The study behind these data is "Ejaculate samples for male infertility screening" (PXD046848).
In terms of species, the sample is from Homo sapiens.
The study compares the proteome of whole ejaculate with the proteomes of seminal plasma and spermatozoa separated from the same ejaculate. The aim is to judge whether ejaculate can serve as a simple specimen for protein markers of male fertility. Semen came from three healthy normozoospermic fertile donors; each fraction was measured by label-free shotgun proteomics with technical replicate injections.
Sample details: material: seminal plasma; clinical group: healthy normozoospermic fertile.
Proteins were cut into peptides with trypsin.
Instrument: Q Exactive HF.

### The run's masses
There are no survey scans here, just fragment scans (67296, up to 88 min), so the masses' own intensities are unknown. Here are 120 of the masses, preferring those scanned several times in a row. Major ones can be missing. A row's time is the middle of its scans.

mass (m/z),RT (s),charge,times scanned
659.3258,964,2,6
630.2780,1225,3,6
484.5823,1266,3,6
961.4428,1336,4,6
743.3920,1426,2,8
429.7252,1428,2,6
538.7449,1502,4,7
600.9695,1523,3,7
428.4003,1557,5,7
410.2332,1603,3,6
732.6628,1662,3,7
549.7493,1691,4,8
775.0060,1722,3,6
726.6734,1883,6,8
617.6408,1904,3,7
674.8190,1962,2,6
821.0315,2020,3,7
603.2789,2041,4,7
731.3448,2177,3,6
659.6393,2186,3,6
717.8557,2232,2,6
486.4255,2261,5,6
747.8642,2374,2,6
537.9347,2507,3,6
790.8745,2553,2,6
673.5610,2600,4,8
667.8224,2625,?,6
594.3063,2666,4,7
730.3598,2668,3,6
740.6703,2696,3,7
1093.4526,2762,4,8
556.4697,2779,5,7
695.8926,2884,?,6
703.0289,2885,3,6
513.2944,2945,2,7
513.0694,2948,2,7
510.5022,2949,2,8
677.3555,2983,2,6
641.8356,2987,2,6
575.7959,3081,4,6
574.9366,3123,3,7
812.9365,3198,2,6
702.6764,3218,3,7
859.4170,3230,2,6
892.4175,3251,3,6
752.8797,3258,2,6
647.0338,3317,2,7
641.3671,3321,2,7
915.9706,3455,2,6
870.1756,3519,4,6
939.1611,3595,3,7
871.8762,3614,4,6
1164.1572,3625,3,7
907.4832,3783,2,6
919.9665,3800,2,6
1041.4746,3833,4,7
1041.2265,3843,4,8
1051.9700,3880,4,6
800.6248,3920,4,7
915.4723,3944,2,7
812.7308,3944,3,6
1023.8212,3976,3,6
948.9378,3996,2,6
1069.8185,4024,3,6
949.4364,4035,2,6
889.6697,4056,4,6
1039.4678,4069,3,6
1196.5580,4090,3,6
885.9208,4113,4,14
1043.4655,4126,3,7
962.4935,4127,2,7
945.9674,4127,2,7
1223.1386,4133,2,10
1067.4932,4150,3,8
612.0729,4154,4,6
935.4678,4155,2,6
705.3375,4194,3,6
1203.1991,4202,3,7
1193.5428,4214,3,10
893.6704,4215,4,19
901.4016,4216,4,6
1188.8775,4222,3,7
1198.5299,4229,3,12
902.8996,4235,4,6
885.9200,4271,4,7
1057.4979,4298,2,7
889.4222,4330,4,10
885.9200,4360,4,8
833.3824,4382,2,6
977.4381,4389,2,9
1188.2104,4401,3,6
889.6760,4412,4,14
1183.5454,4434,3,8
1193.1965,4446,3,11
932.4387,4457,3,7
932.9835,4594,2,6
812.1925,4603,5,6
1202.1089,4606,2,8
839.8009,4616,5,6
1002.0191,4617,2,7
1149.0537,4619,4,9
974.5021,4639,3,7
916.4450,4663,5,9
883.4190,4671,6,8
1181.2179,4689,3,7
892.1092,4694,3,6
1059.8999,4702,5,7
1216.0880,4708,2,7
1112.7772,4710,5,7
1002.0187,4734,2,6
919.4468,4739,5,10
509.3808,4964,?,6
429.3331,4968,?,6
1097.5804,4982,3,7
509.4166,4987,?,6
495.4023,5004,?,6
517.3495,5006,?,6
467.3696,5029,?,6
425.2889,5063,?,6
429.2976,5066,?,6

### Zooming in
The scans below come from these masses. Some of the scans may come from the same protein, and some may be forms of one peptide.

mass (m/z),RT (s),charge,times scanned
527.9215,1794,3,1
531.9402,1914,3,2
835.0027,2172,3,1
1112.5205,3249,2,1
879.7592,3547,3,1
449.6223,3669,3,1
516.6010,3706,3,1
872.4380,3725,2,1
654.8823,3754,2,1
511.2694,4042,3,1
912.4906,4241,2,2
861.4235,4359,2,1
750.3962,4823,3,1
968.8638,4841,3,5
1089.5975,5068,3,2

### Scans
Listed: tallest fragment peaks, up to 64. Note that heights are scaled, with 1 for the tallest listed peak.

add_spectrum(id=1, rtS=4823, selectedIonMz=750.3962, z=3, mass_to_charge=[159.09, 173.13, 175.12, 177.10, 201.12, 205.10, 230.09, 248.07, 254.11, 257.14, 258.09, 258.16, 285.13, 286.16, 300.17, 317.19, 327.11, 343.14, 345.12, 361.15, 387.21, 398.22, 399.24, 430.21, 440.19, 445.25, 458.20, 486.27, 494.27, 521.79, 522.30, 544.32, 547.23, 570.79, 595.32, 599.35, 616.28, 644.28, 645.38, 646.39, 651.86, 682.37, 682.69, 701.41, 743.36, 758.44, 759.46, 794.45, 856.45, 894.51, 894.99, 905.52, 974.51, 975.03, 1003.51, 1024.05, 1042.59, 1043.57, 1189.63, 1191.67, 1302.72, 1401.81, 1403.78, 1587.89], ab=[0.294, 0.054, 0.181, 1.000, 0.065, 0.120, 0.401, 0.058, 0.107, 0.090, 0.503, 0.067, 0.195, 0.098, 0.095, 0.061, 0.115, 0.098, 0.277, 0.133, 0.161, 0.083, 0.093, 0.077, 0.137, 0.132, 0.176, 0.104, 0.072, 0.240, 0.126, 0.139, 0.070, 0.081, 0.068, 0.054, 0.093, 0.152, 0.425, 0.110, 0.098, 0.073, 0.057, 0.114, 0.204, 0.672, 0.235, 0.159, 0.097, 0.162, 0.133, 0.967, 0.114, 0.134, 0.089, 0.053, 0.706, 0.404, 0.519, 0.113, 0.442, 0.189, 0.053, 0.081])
Peptide call: GFPC[Carbamidomethyl]SLWVLFHFLTVQAAR
Confidence in the match: almost certain, 99%
Source protein: Sulfhydryl oxidase 1 (QSOX1, O00391)
Fragment annotation:
  159.09 imm. W
  173.13 SL-CO internal
  175.12 y1
  177.10 a2
  201.12 SL internal
  205.10 b2
  230.09 PC[Carbamidomethyl]-CO internal
  248.07 C[Carbamidomethyl]S internal
  257.14 FH-CO internal
  258.09 PC[Carbamidomethyl] internal
  285.13 FH internal
  300.17 y3-NH3
  317.19 y3
  327.11 PC[Carbamidomethyl]S-H2O internal
  343.14 C[Carbamidomethyl]SL-H2O internal
  345.12 PC[Carbamidomethyl]S internal
  361.15 C[Carbamidomethyl]SL internal
  399.24 LWV internal
  445.25 y4
  458.20 PC[Carbamidomethyl]SL internal
  486.27 SLWV internal
  521.79 y9++
  544.32 y5
  547.23 C[Carbamidomethyl]SLW internal
  595.32 y10++
  644.28 b6-H2O
  645.38 y6
  651.86 y11++
  701.41 y12++
  743.36 PC[Carbamidomethyl]SLWV internal
  758.44 y7
  794.45 y13++
  894.51 y15++
  905.52 y8
  974.51 y16++
  1042.59 y9
  1189.63 y10
  1302.72 y11
  1401.81 y12
  1587.89 y13

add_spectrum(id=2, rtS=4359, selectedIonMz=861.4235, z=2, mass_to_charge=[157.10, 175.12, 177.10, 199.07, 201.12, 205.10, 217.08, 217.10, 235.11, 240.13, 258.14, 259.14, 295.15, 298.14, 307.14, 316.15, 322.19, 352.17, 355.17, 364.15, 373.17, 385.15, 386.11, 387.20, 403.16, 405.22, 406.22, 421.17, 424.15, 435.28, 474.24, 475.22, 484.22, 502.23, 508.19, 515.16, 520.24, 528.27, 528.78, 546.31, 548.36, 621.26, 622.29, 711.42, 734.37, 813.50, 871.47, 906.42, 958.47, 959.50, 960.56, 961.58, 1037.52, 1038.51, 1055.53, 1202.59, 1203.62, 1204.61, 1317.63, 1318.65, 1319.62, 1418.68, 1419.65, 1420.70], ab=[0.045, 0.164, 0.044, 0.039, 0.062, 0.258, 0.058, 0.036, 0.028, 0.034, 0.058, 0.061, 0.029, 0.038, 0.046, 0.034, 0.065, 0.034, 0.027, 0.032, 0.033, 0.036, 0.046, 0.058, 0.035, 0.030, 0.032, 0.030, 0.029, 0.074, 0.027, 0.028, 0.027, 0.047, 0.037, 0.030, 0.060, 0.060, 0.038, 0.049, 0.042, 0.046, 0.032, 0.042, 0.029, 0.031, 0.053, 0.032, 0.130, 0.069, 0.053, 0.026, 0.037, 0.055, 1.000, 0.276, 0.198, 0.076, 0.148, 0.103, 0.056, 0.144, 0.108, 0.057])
Peptide call: FGVTDFPSC[Carbamidomethyl]YLLFR
Confidence in the match: almost certain, 99%
Source protein: Sulfhydryl oxidase 1 (QSOX1, O00391)
Fragment annotation:
  157.10 GV internal
  175.12 y1
  177.10 a2
  199.07 TD-H2O internal
  201.12 VT internal
  205.10 b2
  217.08 TD internal
  240.13 GVT-H2O internal
  258.14 GVT internal
  298.14 VTD-H2O internal
  316.15 VTD internal
  322.19 y2
  364.15 TDF internal
  373.17 GVTD internal
  387.20 b4-H2O
  405.22 b4
  435.28 y3
  502.23 b5-H2O
  508.19 PSC[Carbamidomethyl]Y internal
  520.24 b5
  528.27 y8++
  548.36 y4
  711.42 y5
  958.47 y7
  1037.52 y8-H2O
  1038.51 y8-NH3
  1055.53 y8
  1202.59 y9
  1317.63 y10
  1418.68 y11

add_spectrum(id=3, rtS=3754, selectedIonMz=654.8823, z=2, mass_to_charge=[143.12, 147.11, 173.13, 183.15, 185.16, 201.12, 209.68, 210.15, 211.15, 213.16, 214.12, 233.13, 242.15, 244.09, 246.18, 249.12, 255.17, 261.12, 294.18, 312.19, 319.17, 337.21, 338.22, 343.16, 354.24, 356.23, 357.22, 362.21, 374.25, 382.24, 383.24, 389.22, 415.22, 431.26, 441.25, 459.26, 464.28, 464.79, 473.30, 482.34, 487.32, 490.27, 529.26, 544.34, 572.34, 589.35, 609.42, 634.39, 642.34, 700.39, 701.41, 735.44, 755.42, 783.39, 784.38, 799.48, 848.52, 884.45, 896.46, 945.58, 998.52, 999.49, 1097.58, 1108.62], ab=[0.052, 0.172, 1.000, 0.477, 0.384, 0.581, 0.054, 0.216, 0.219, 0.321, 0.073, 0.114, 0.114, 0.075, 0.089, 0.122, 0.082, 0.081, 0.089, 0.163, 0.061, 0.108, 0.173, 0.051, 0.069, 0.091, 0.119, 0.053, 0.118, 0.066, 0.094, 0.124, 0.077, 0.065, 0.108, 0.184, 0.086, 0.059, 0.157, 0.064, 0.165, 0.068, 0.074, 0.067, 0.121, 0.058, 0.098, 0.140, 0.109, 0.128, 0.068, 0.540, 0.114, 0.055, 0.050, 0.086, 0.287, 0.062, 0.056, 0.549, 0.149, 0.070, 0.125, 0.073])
Peptide call: SLYPLTFIQVK
Confidence in the match: almost certain, 99%
Source protein: Beta-galactosidase (GLB1, P16278)
Fragment annotation:
  147.11 y1
  173.13 a2
  201.12 b2
  233.13 YP-CO internal
  242.15 IQ internal
  246.18 y2
  249.12 TF internal
  261.12 YP internal
  294.18 PLT-H2O internal
  312.19 PLT internal
  357.22 y3-NH3
  362.21 LTF internal
  374.25 y3
  389.22 FIQ internal
  459.26 PLTF internal
  464.28 y8-H2O++
  473.30 y8++
  487.32 y4
  572.34 PLTFI internal
  634.39 y5
  735.44 y6
  848.52 y7
  945.58 y8
  1108.62 y9

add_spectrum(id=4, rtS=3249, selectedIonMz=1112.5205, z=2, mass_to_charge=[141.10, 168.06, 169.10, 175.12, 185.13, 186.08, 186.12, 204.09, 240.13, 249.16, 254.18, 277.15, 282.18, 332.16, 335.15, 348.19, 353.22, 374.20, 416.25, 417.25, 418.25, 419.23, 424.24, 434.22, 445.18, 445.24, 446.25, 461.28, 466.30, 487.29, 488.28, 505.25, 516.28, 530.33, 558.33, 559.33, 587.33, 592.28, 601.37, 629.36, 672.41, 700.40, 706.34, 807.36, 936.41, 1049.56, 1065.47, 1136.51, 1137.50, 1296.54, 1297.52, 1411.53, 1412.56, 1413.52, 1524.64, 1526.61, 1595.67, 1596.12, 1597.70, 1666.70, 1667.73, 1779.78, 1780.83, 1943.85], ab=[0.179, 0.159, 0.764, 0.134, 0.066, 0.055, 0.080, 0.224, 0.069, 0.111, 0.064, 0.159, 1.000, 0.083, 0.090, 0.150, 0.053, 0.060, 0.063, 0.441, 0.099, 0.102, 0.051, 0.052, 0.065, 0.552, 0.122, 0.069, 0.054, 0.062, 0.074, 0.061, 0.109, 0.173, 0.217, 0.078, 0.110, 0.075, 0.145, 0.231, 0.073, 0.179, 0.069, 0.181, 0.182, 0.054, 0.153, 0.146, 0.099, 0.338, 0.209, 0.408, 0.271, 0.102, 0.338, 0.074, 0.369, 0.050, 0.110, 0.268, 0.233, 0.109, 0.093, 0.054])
Peptide call: PALYLAALDC[Carbamidomethyl]AEETNSAVC[Carbamidomethyl]R
Confidence in the match: almost certain, 99%
Source protein: Sulfhydryl oxidase 1 (QSOX1, O00391)
Fragment annotation:
  141.10 a2
  169.10 b2
  175.12 y1
  185.13 AL internal
  249.16 LY-CO internal
  254.18 a3
  277.15 LY internal
  282.18 b3
  335.15 y2
  348.19 ALY internal
  417.25 a4
  434.22 y3
  445.24 b4
  505.25 y4
  530.33 a5
  558.33 b5
  592.28 y5
  601.37 a6
  629.36 b6
  700.40 b7
  706.34 y6
  807.36 y7
  936.41 y8
  1065.47 y9
  1136.51 y10
  1296.54 y11
  1411.53 y12
  1524.64 y13
  1595.67 y14
  1666.70 y15
  1779.78 y16

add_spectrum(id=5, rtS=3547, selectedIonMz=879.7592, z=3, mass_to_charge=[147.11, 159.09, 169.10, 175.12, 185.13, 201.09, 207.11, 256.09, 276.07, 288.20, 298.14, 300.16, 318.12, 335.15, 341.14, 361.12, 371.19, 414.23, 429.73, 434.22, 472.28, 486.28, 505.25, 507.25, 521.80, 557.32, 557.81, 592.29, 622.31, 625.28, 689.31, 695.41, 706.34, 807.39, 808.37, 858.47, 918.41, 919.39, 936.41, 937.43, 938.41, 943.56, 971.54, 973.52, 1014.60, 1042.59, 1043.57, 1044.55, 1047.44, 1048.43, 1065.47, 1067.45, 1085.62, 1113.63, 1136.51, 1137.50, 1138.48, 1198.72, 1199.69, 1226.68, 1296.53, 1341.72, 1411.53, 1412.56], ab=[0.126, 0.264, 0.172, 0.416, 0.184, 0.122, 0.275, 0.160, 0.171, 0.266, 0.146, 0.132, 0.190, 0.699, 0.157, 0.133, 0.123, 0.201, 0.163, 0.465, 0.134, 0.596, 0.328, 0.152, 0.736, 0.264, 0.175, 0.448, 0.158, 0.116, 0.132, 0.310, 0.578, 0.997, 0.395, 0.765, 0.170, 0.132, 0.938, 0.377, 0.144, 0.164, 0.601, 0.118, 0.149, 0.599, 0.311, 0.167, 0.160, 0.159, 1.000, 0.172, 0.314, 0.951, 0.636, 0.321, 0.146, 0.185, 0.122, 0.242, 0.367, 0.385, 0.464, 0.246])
Relative to scan 4, the neutral mass is about 413.23 Da heavier. Recurring here: scan 4's y3, y4, y6, y8, y9, y10, y11 and y12. Moved by the same mass: that scan's b3 to 695.41 (b6 here), b4 to 858.47 (b7 here), b5 to 971.54 (b8 here), b6 to 1042.59 (b9 here), b7 to 1113.63 (b10 here).
Peptide call: AWRPALYLAALDC[Carbamidomethyl]AEETNSAVC[Carbamidomethyl]R
Confidence in the match: almost certain, 99%
Source protein: Sulfhydryl oxidase 1 (QSOX1, O00391)
Fragment annotation:
  159.09 imm. W
  169.10 PA internal
  175.12 y1
  185.13 AL internal
  201.09 AE internal
  276.07 DC[Carbamidomethyl] internal
  300.16 ALD internal
  318.12 y2-NH3
  335.15 y2
  361.12 C[Carbamidomethyl]AE internal
  371.19 AALD internal
  414.23 b3
  429.73 b7++
  434.22 y3
  486.28 b8++
  505.25 y4
  521.80 b9++
  557.32 b10++
  592.29 y5
  689.31 y6-NH3
  695.41 b6
  706.34 y6
  807.39 y7
  858.47 b7
  918.41 y8-H2O
  919.39 y8-NH3
  936.41 y8
  971.54 b8
  1042.59 b9
  1047.44 y9-H2O
  1048.43 y9-NH3
  1065.47 y9
  1113.63 b10
  1136.51 y10
  1198.72 a11
  1226.68 b11
  1296.53 y11
  1341.72 b12
  1411.53 y12

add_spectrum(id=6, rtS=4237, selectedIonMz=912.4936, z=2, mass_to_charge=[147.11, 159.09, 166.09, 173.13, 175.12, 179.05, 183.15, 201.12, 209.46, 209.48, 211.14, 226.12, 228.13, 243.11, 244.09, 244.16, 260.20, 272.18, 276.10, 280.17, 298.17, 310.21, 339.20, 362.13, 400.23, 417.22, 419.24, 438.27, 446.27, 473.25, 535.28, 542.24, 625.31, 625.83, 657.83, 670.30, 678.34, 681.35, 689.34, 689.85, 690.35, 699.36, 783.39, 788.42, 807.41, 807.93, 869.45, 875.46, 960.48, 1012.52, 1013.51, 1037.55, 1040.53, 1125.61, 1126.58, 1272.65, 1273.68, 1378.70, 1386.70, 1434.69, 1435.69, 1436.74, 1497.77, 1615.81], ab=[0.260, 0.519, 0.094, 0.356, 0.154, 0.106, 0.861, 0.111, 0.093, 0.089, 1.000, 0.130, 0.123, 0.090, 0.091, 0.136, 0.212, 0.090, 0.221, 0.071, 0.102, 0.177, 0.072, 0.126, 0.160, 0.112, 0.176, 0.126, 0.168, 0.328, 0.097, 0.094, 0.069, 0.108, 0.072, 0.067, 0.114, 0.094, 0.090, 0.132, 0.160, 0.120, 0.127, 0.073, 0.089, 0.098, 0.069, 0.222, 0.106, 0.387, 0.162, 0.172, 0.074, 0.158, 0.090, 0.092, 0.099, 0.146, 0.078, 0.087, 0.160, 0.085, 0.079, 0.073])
Peptide call: PLVQNFLHSVNEWLK
Confidence in the match: almost certain, 99%
Source protein: Sulfhydryl oxidase 1 (QSOX1, O00391)
Fragment annotation:
  147.11 y1
  159.09 imm. W
  183.15 a2
  211.14 b2
  228.13 VQ internal
  243.11 QN internal
  244.09 NE internal
  260.20 y2
  310.21 b3
  438.27 b4
  446.27 y3
  535.28 b5-NH3
  681.35 b12-NH3++
  689.85 b12++
  690.35 b12++ iso1
  788.42 y6
  807.41 y13++
  875.46 y7
  1012.52 y8
  1125.61 y9
  1272.65 y10
  1378.70 b12
  1386.70 y11
  1497.77 y12-NH3

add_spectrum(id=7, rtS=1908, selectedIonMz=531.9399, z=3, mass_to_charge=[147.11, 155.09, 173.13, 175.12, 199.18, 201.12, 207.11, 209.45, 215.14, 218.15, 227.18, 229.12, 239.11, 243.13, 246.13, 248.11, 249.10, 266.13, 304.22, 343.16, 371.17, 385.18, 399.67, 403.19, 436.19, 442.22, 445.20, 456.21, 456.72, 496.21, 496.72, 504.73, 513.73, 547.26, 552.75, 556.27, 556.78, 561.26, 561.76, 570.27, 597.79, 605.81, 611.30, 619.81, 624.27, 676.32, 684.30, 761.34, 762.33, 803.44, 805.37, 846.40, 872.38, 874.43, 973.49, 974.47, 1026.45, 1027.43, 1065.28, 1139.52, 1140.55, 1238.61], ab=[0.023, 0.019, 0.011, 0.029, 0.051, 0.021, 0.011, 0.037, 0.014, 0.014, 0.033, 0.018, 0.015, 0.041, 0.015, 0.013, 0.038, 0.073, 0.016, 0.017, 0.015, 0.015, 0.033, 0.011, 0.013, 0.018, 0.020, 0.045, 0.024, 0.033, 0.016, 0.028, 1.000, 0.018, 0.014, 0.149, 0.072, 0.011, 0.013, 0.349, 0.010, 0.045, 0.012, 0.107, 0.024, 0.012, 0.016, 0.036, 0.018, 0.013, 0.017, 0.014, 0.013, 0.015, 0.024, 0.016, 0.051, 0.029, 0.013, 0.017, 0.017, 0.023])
Peptide call: LEVILHNGAC[Carbamidomethyl]SPGAR
Confidence in the match: about even, 40%
Source protein: von Willebrand factor (VWF, P04275), if the peptide is right
Fragment annotation:
  175.12 y1
  215.14 a2
  243.13 b2
  436.19 y9-H2O++
  445.20 y9++
  504.73 y10-H2O++
  513.73 y10++
  561.26 y11-H2O++
  561.76 y11-NH3++
  570.27 y11++
  597.79 b11++
  872.38 y9-NH3
  1026.45 y10
  1139.52 y11

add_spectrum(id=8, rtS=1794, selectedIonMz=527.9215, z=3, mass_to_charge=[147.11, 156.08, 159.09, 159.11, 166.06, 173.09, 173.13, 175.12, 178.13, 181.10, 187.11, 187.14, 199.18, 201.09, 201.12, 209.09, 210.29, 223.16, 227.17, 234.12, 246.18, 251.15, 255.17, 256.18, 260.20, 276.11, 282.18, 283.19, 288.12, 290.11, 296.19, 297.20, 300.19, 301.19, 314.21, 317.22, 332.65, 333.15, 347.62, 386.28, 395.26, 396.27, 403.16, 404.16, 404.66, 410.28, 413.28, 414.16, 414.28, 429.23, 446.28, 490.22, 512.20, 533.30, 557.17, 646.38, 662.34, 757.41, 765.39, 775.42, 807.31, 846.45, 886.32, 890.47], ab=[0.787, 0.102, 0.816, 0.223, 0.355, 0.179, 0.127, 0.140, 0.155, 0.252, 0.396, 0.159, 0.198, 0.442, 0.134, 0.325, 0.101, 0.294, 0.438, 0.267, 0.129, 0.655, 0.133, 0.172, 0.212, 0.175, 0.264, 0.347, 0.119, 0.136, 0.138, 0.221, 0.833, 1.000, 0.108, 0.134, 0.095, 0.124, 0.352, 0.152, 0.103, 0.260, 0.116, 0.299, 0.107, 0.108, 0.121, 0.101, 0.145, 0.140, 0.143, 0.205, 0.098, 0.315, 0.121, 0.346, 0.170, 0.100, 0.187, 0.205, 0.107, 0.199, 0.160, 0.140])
Peptide call: LHC[Carbamidomethyl]SGHDLSEWLK
Confidence in the match: almost certain, 99%
Source protein: Sperm acrosome-associated protein 5 (SPACA5, Q96QH8)
Fragment annotation:
  147.11 y1
  159.09 imm. W
  223.16 a2
  251.15 b2
  260.20 y2
  403.16 SEW internal
  404.16 b7++
  446.28 y3
  490.22 y12+++
  662.34 y5
  757.41 y6-H2O
  775.42 y6
  807.31 b7
  890.47 y7

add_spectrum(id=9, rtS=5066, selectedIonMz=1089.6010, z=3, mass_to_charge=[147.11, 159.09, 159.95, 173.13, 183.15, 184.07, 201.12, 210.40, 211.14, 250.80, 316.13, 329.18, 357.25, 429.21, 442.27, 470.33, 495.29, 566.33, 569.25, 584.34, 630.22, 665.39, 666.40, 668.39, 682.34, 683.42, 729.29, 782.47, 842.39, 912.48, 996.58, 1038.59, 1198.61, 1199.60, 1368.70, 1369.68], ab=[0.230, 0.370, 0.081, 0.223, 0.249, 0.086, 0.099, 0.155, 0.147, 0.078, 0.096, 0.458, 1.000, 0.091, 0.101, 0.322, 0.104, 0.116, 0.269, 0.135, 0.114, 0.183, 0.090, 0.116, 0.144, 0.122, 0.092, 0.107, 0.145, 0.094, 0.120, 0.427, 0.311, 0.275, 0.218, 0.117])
Peptide call: not identified

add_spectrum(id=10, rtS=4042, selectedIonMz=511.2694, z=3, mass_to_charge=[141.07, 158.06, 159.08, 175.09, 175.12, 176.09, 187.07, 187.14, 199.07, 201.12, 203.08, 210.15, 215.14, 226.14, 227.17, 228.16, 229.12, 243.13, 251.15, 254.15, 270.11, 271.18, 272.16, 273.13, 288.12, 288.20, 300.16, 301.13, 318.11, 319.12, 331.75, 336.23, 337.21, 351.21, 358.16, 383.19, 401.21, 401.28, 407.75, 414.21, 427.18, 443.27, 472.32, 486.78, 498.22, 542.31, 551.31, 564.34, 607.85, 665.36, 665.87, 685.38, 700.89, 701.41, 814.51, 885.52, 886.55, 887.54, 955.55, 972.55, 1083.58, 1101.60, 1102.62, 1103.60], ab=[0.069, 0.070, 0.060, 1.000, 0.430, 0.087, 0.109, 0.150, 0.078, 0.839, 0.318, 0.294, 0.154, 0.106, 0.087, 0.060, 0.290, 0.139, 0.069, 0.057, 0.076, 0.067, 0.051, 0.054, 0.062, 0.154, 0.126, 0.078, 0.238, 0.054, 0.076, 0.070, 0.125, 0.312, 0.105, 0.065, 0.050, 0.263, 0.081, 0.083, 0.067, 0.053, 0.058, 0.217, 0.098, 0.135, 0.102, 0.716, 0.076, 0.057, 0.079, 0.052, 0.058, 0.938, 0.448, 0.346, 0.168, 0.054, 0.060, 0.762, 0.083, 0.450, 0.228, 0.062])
Peptide call: MADLESALHYILR
Confidence in the match: almost certain, 99%
Source protein: Sulfhydryl oxidase 1 (QSOX1, O00391)
Fragment annotation:
  141.07 SA-H2O internal
  159.08 SA internal
  175.09 a2
  175.12 y1
  176.09 a2 iso1
  187.07 AD internal
  201.12 DL-CO internal
  203.08 b2
  215.14 LE-CO internal
  227.17 IL internal
  229.12 DL internal
  243.13 LE internal
  251.15 LH internal
  254.15 SAL-H2O internal
  270.11 ESA-H2O internal
  271.18 y2-NH3
  272.16 SAL internal
  273.13 HY-CO internal
  288.12 ESA internal
  288.20 y2
  300.16 ADL internal
  301.13 HY internal
  318.11 b3
  351.21 y5++
  358.16 DLE internal
  401.28 y3
  407.75 y6++
  414.21 LHY internal
  443.27 y7++
  486.78 y8++
  542.31 y9-H2O++
  551.31 y9++
  564.34 y4
  607.85 y10++
  665.36 y11++
  700.89 y12++
  701.41 y5
  814.51 y6
  885.52 y7
  955.55 y8-NH3
  972.55 y8
  1083.58 y9-H2O
  1101.60 y9

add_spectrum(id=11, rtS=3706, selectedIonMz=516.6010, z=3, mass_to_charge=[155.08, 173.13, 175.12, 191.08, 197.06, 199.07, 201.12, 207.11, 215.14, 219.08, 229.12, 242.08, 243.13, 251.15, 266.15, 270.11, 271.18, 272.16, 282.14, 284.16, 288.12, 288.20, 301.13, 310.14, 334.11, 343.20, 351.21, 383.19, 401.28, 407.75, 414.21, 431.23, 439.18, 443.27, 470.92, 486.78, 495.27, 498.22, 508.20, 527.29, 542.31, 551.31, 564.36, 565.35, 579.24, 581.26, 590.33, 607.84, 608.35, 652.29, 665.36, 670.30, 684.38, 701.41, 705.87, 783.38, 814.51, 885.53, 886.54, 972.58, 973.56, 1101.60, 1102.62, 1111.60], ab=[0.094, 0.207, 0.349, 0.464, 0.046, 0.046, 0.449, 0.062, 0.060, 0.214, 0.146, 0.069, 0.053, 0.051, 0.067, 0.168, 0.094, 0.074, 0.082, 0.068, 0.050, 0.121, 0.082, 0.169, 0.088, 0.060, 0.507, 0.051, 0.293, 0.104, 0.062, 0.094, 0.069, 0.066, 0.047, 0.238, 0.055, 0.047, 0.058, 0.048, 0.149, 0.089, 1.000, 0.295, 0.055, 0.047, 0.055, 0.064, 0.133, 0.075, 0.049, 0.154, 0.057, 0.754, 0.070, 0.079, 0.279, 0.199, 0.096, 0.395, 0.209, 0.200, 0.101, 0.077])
Against scan 10, this peptide measures about 15.99 Da heavier. Recurring here: that scan's y6++, y7, y7++, y8++, y9, y9++, y10++ and y11++. Shifted by that mass: that scan's b2 to 219.08, b3 to 334.11.
Peptide call: M[Oxidation]ADLESALHYILR
Confidence in the match: almost certain, 99%
Source protein: Sulfhydryl oxidase 1 (QSOX1, O00391)
Fragment annotation:
  155.08 b2-CH4SO
  175.12 y1
  191.08 a2
  201.12 DL-CO internal
  215.14 LE-CO internal
  219.08 b2
  229.12 DL internal
  243.13 LE internal
  251.15 LH internal
  270.11 b3-CH4SO
  271.18 y2-NH3
  272.16 SAL internal
  288.12 ESA internal
  288.20 y2
  301.13 HY internal
  334.11 b3
  351.21 y5++
  401.28 y3
  407.75 y6++
  443.27 y7++
  486.78 y8++
  495.27 prec-CH4SO+++
  542.31 y9-H2O++
  551.31 y9++
  564.36 y4
  607.84 y10++
  665.36 y11++
  684.38 y5-NH3
  701.41 y5
  814.51 y6
  885.53 y7
  972.58 y8
  1101.60 y9

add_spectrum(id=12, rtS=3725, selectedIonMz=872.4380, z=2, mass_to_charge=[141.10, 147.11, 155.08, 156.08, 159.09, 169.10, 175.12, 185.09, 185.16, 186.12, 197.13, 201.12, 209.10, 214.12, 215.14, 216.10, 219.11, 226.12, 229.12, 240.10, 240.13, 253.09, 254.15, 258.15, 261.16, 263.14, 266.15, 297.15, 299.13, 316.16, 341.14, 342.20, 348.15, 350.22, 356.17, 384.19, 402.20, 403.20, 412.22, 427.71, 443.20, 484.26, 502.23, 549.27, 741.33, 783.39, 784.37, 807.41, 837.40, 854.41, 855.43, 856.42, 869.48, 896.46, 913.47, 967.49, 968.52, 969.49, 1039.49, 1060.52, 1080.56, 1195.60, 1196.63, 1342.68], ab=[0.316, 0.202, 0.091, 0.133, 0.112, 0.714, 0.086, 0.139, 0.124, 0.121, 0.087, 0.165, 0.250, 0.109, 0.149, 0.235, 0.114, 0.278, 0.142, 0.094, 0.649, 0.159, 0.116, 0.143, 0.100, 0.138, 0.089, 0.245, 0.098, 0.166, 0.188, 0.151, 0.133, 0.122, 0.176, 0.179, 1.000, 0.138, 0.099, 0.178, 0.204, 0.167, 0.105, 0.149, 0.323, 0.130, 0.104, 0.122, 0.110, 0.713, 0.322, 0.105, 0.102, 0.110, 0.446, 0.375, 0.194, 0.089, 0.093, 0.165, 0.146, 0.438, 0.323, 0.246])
Peptide call: AHFSPSNIILDFPAAGS
Confidence in the match: almost certain, 99%
Source protein: Sulfhydryl oxidase 1 (QSOX1, O00391)
Fragment annotation:
  209.10 b2
  216.10 y3-H2O
  240.13 PAA internal
  316.16 FPA internal
  342.20 ILD internal
  356.17 b3
  384.19 y5-H2O
  402.20 y5
  412.22 PSNI internal
  427.71 b8++
  443.20 b4
  484.26 b9++
  549.27 y6
  741.33 b7
  837.40 b8-NH3
  854.41 b8
  967.49 b9
  1195.60 b11
  1342.68 b12

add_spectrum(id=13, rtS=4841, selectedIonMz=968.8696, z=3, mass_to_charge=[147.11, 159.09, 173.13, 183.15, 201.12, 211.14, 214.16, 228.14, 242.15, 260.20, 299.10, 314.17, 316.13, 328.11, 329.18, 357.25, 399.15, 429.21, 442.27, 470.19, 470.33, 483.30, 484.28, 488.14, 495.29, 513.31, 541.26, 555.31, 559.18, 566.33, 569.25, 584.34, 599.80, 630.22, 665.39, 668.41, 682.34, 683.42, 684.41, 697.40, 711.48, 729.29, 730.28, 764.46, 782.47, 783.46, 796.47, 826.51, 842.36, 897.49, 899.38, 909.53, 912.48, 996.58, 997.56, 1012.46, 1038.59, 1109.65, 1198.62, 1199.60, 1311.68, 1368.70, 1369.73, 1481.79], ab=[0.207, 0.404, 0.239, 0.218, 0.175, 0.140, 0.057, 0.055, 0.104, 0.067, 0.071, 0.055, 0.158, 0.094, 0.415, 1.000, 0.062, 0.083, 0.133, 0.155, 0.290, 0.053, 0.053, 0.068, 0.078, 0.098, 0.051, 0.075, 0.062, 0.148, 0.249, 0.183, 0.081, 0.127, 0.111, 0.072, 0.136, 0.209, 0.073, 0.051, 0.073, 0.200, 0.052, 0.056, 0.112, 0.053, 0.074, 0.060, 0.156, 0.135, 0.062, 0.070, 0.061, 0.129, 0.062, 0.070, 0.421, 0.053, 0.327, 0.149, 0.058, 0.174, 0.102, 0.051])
Peptide call: TVGAALDILC[Carbamidomethyl]PSGPIKSLYPLTFIQ[Deamidated]VK at M+2
Confidence in the match: less likely, 25%
Source protein: Beta-galactosidase (GLB1, P16278), if the peptide is right
Fragment annotation:
  147.11 y1
  173.13 a2
  201.12 b2
  228.14 VGA internal
  329.18 b4
  495.29 b6-H2O
  513.31 b6
  555.31 y9++
  897.49 b18++
  1198.62 b12
  1369.73 b26-H2O++

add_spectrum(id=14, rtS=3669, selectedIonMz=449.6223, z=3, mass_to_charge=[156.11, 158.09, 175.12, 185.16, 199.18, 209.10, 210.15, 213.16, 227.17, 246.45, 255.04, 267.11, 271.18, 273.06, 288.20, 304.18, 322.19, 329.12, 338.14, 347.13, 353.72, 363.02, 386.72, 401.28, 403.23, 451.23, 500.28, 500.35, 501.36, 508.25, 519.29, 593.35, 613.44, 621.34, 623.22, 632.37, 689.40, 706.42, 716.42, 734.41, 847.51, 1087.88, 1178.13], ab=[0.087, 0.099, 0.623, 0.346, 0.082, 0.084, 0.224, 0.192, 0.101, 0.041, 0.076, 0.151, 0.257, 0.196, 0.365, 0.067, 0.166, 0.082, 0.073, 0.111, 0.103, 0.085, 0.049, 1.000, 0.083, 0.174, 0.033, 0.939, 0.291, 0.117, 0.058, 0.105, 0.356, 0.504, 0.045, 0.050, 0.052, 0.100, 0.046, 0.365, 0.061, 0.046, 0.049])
Peptide call: LAHELGLLVILR
Confidence in the match: almost certain, 99%
Source protein: Beta-galactosidase (GLB1, P16278)
Fragment annotation:
  158.09 y1-NH3
  175.12 y1
  185.16 LV-CO internal
  199.18 LL-CO internal
  209.10 AH internal
  213.16 LV internal
  227.17 LL internal
  271.18 y2-NH3
  288.20 y2
  304.18 b3-H2O
  322.19 b3
  338.14 AHE internal
  401.28 y3
  451.23 b4
  500.35 y4
  613.44 y5
  621.34 b6
  706.42 a7
  716.42 b7-H2O
  734.41 b7
  847.51 b8

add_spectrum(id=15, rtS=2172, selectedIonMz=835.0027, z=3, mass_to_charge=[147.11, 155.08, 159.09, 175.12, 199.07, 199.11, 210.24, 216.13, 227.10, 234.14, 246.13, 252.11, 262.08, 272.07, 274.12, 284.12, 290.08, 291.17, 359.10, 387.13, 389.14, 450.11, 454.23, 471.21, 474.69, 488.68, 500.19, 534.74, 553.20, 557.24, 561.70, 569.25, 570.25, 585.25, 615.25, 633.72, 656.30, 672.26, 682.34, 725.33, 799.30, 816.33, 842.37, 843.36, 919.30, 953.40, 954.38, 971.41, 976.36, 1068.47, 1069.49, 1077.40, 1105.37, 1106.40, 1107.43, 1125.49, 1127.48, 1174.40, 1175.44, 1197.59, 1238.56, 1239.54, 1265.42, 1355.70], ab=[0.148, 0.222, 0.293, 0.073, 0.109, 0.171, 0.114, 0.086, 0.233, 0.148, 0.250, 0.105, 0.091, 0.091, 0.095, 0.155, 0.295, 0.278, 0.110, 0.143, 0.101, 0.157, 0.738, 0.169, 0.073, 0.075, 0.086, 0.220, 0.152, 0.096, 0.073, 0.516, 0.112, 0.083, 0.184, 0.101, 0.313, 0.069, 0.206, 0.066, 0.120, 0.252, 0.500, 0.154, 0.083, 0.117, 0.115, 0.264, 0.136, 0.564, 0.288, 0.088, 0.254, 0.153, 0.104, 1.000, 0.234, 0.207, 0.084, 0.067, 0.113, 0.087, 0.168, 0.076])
Peptide call: WFHNAC[Carbamidomethyl]C[Carbamidomethyl]EC[Carbamidomethyl]IGPEC[Carbamidomethyl]IDYGSK
Confidence in the match: almost certain, 99%
Source protein: Twisted gastrulation protein homolog 1 (TWSG1, Q9GZX9)
Fragment annotation:
  147.11 y1
  155.08 GP internal
  159.09 imm. W
  216.13 y2-H2O
  227.10 b3-H2O++
  234.14 y2
  246.13 C[Carbamidomethyl]I-CO internal
  252.11 HN internal
  262.08 C[Carbamidomethyl]E-CO internal
  272.07 C[Carbamidomethyl]E-H2O internal
  274.12 C[Carbamidomethyl]I internal
  284.12 b4-H2O++
  290.08 C[Carbamidomethyl]E internal
  291.17 y3
  387.13 PEC[Carbamidomethyl] internal
  450.11 C[Carbamidomethyl]C[Carbamidomethyl]E internal
  454.23 y4
  471.21 b3
  488.68 b7++
  534.74 y9++
  553.20 b8++
  569.25 y5
  585.25 b4
  615.25 PEC[Carbamidomethyl]ID internal
  656.30 b5
  682.34 y6
  799.30 b6-NH3
  816.33 b6
  842.37 y7
  953.40 y8-H2O
  954.38 y8-NH3
  971.41 y8
  976.36 b7
  1068.47 y9
  1125.49 y10
  1238.56 y11
  1265.42 b9

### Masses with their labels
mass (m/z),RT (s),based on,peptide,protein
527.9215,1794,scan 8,LHC[Carbamidomethyl]SGHDLSEWLK,SPACA5
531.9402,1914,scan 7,LEVILHNGAC[Carbamidomethyl]SPGAR (only a guess),"VWF, if the peptide is right"
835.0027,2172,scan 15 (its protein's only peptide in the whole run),WFHNAC[Carbamidomethyl]C[Carbamidomethyl]EC[Carbamidomethyl]IGPEC[Carbamidomethyl]IDYGSK,TWSG1 (rests on one peptide)
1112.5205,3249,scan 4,PALYLAALDC[Carbamidomethyl]AEETNSAVC[Carbamidomethyl]R,QSOX1
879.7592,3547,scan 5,AWRPALYLAALDC[Carbamidomethyl]AEETNSAVC[Carbamidomethyl]R,QSOX1
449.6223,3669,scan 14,LAHELGLLVILR,GLB1
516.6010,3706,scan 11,M[Oxidation]ADLESALHYILR,QSOX1
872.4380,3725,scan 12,AHFSPSNIILDFPAAGS,QSOX1
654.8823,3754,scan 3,SLYPLTFIQVK,GLB1
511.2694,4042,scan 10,MADLESALHYILR,QSOX1
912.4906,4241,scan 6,PLVQNFLHSVNEWLK,QSOX1
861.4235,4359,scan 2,FGVTDFPSC[Carbamidomethyl]YLLFR,QSOX1
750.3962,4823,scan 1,GFPC[Carbamidomethyl]SLWVLFHFLTVQAAR,QSOX1
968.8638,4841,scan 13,TVGAALDILC[Carbamidomethyl]PSGPIKSLYPLTFIQ[Deamidated]VK at M+2 (only a guess),"GLB1, if the peptide is right"
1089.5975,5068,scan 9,not assigned,-

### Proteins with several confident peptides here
- Scans 1, 2, 4, 5, 6, 10, 11 and 12: 7 peptides of Sulfhydryl oxidase 1 (QSOX1, O00391). These scans cover residues 89-111, 229-242, 301-313, 345-359, 402-420 and 533-549 of its 747 residues.
- Scans 3 and 14: 2 peptides of Beta-galactosidase (GLB1, P16278). These scans cover residues 110-121 and 400-410 of its 677 residues. Scan 13 may belong here too.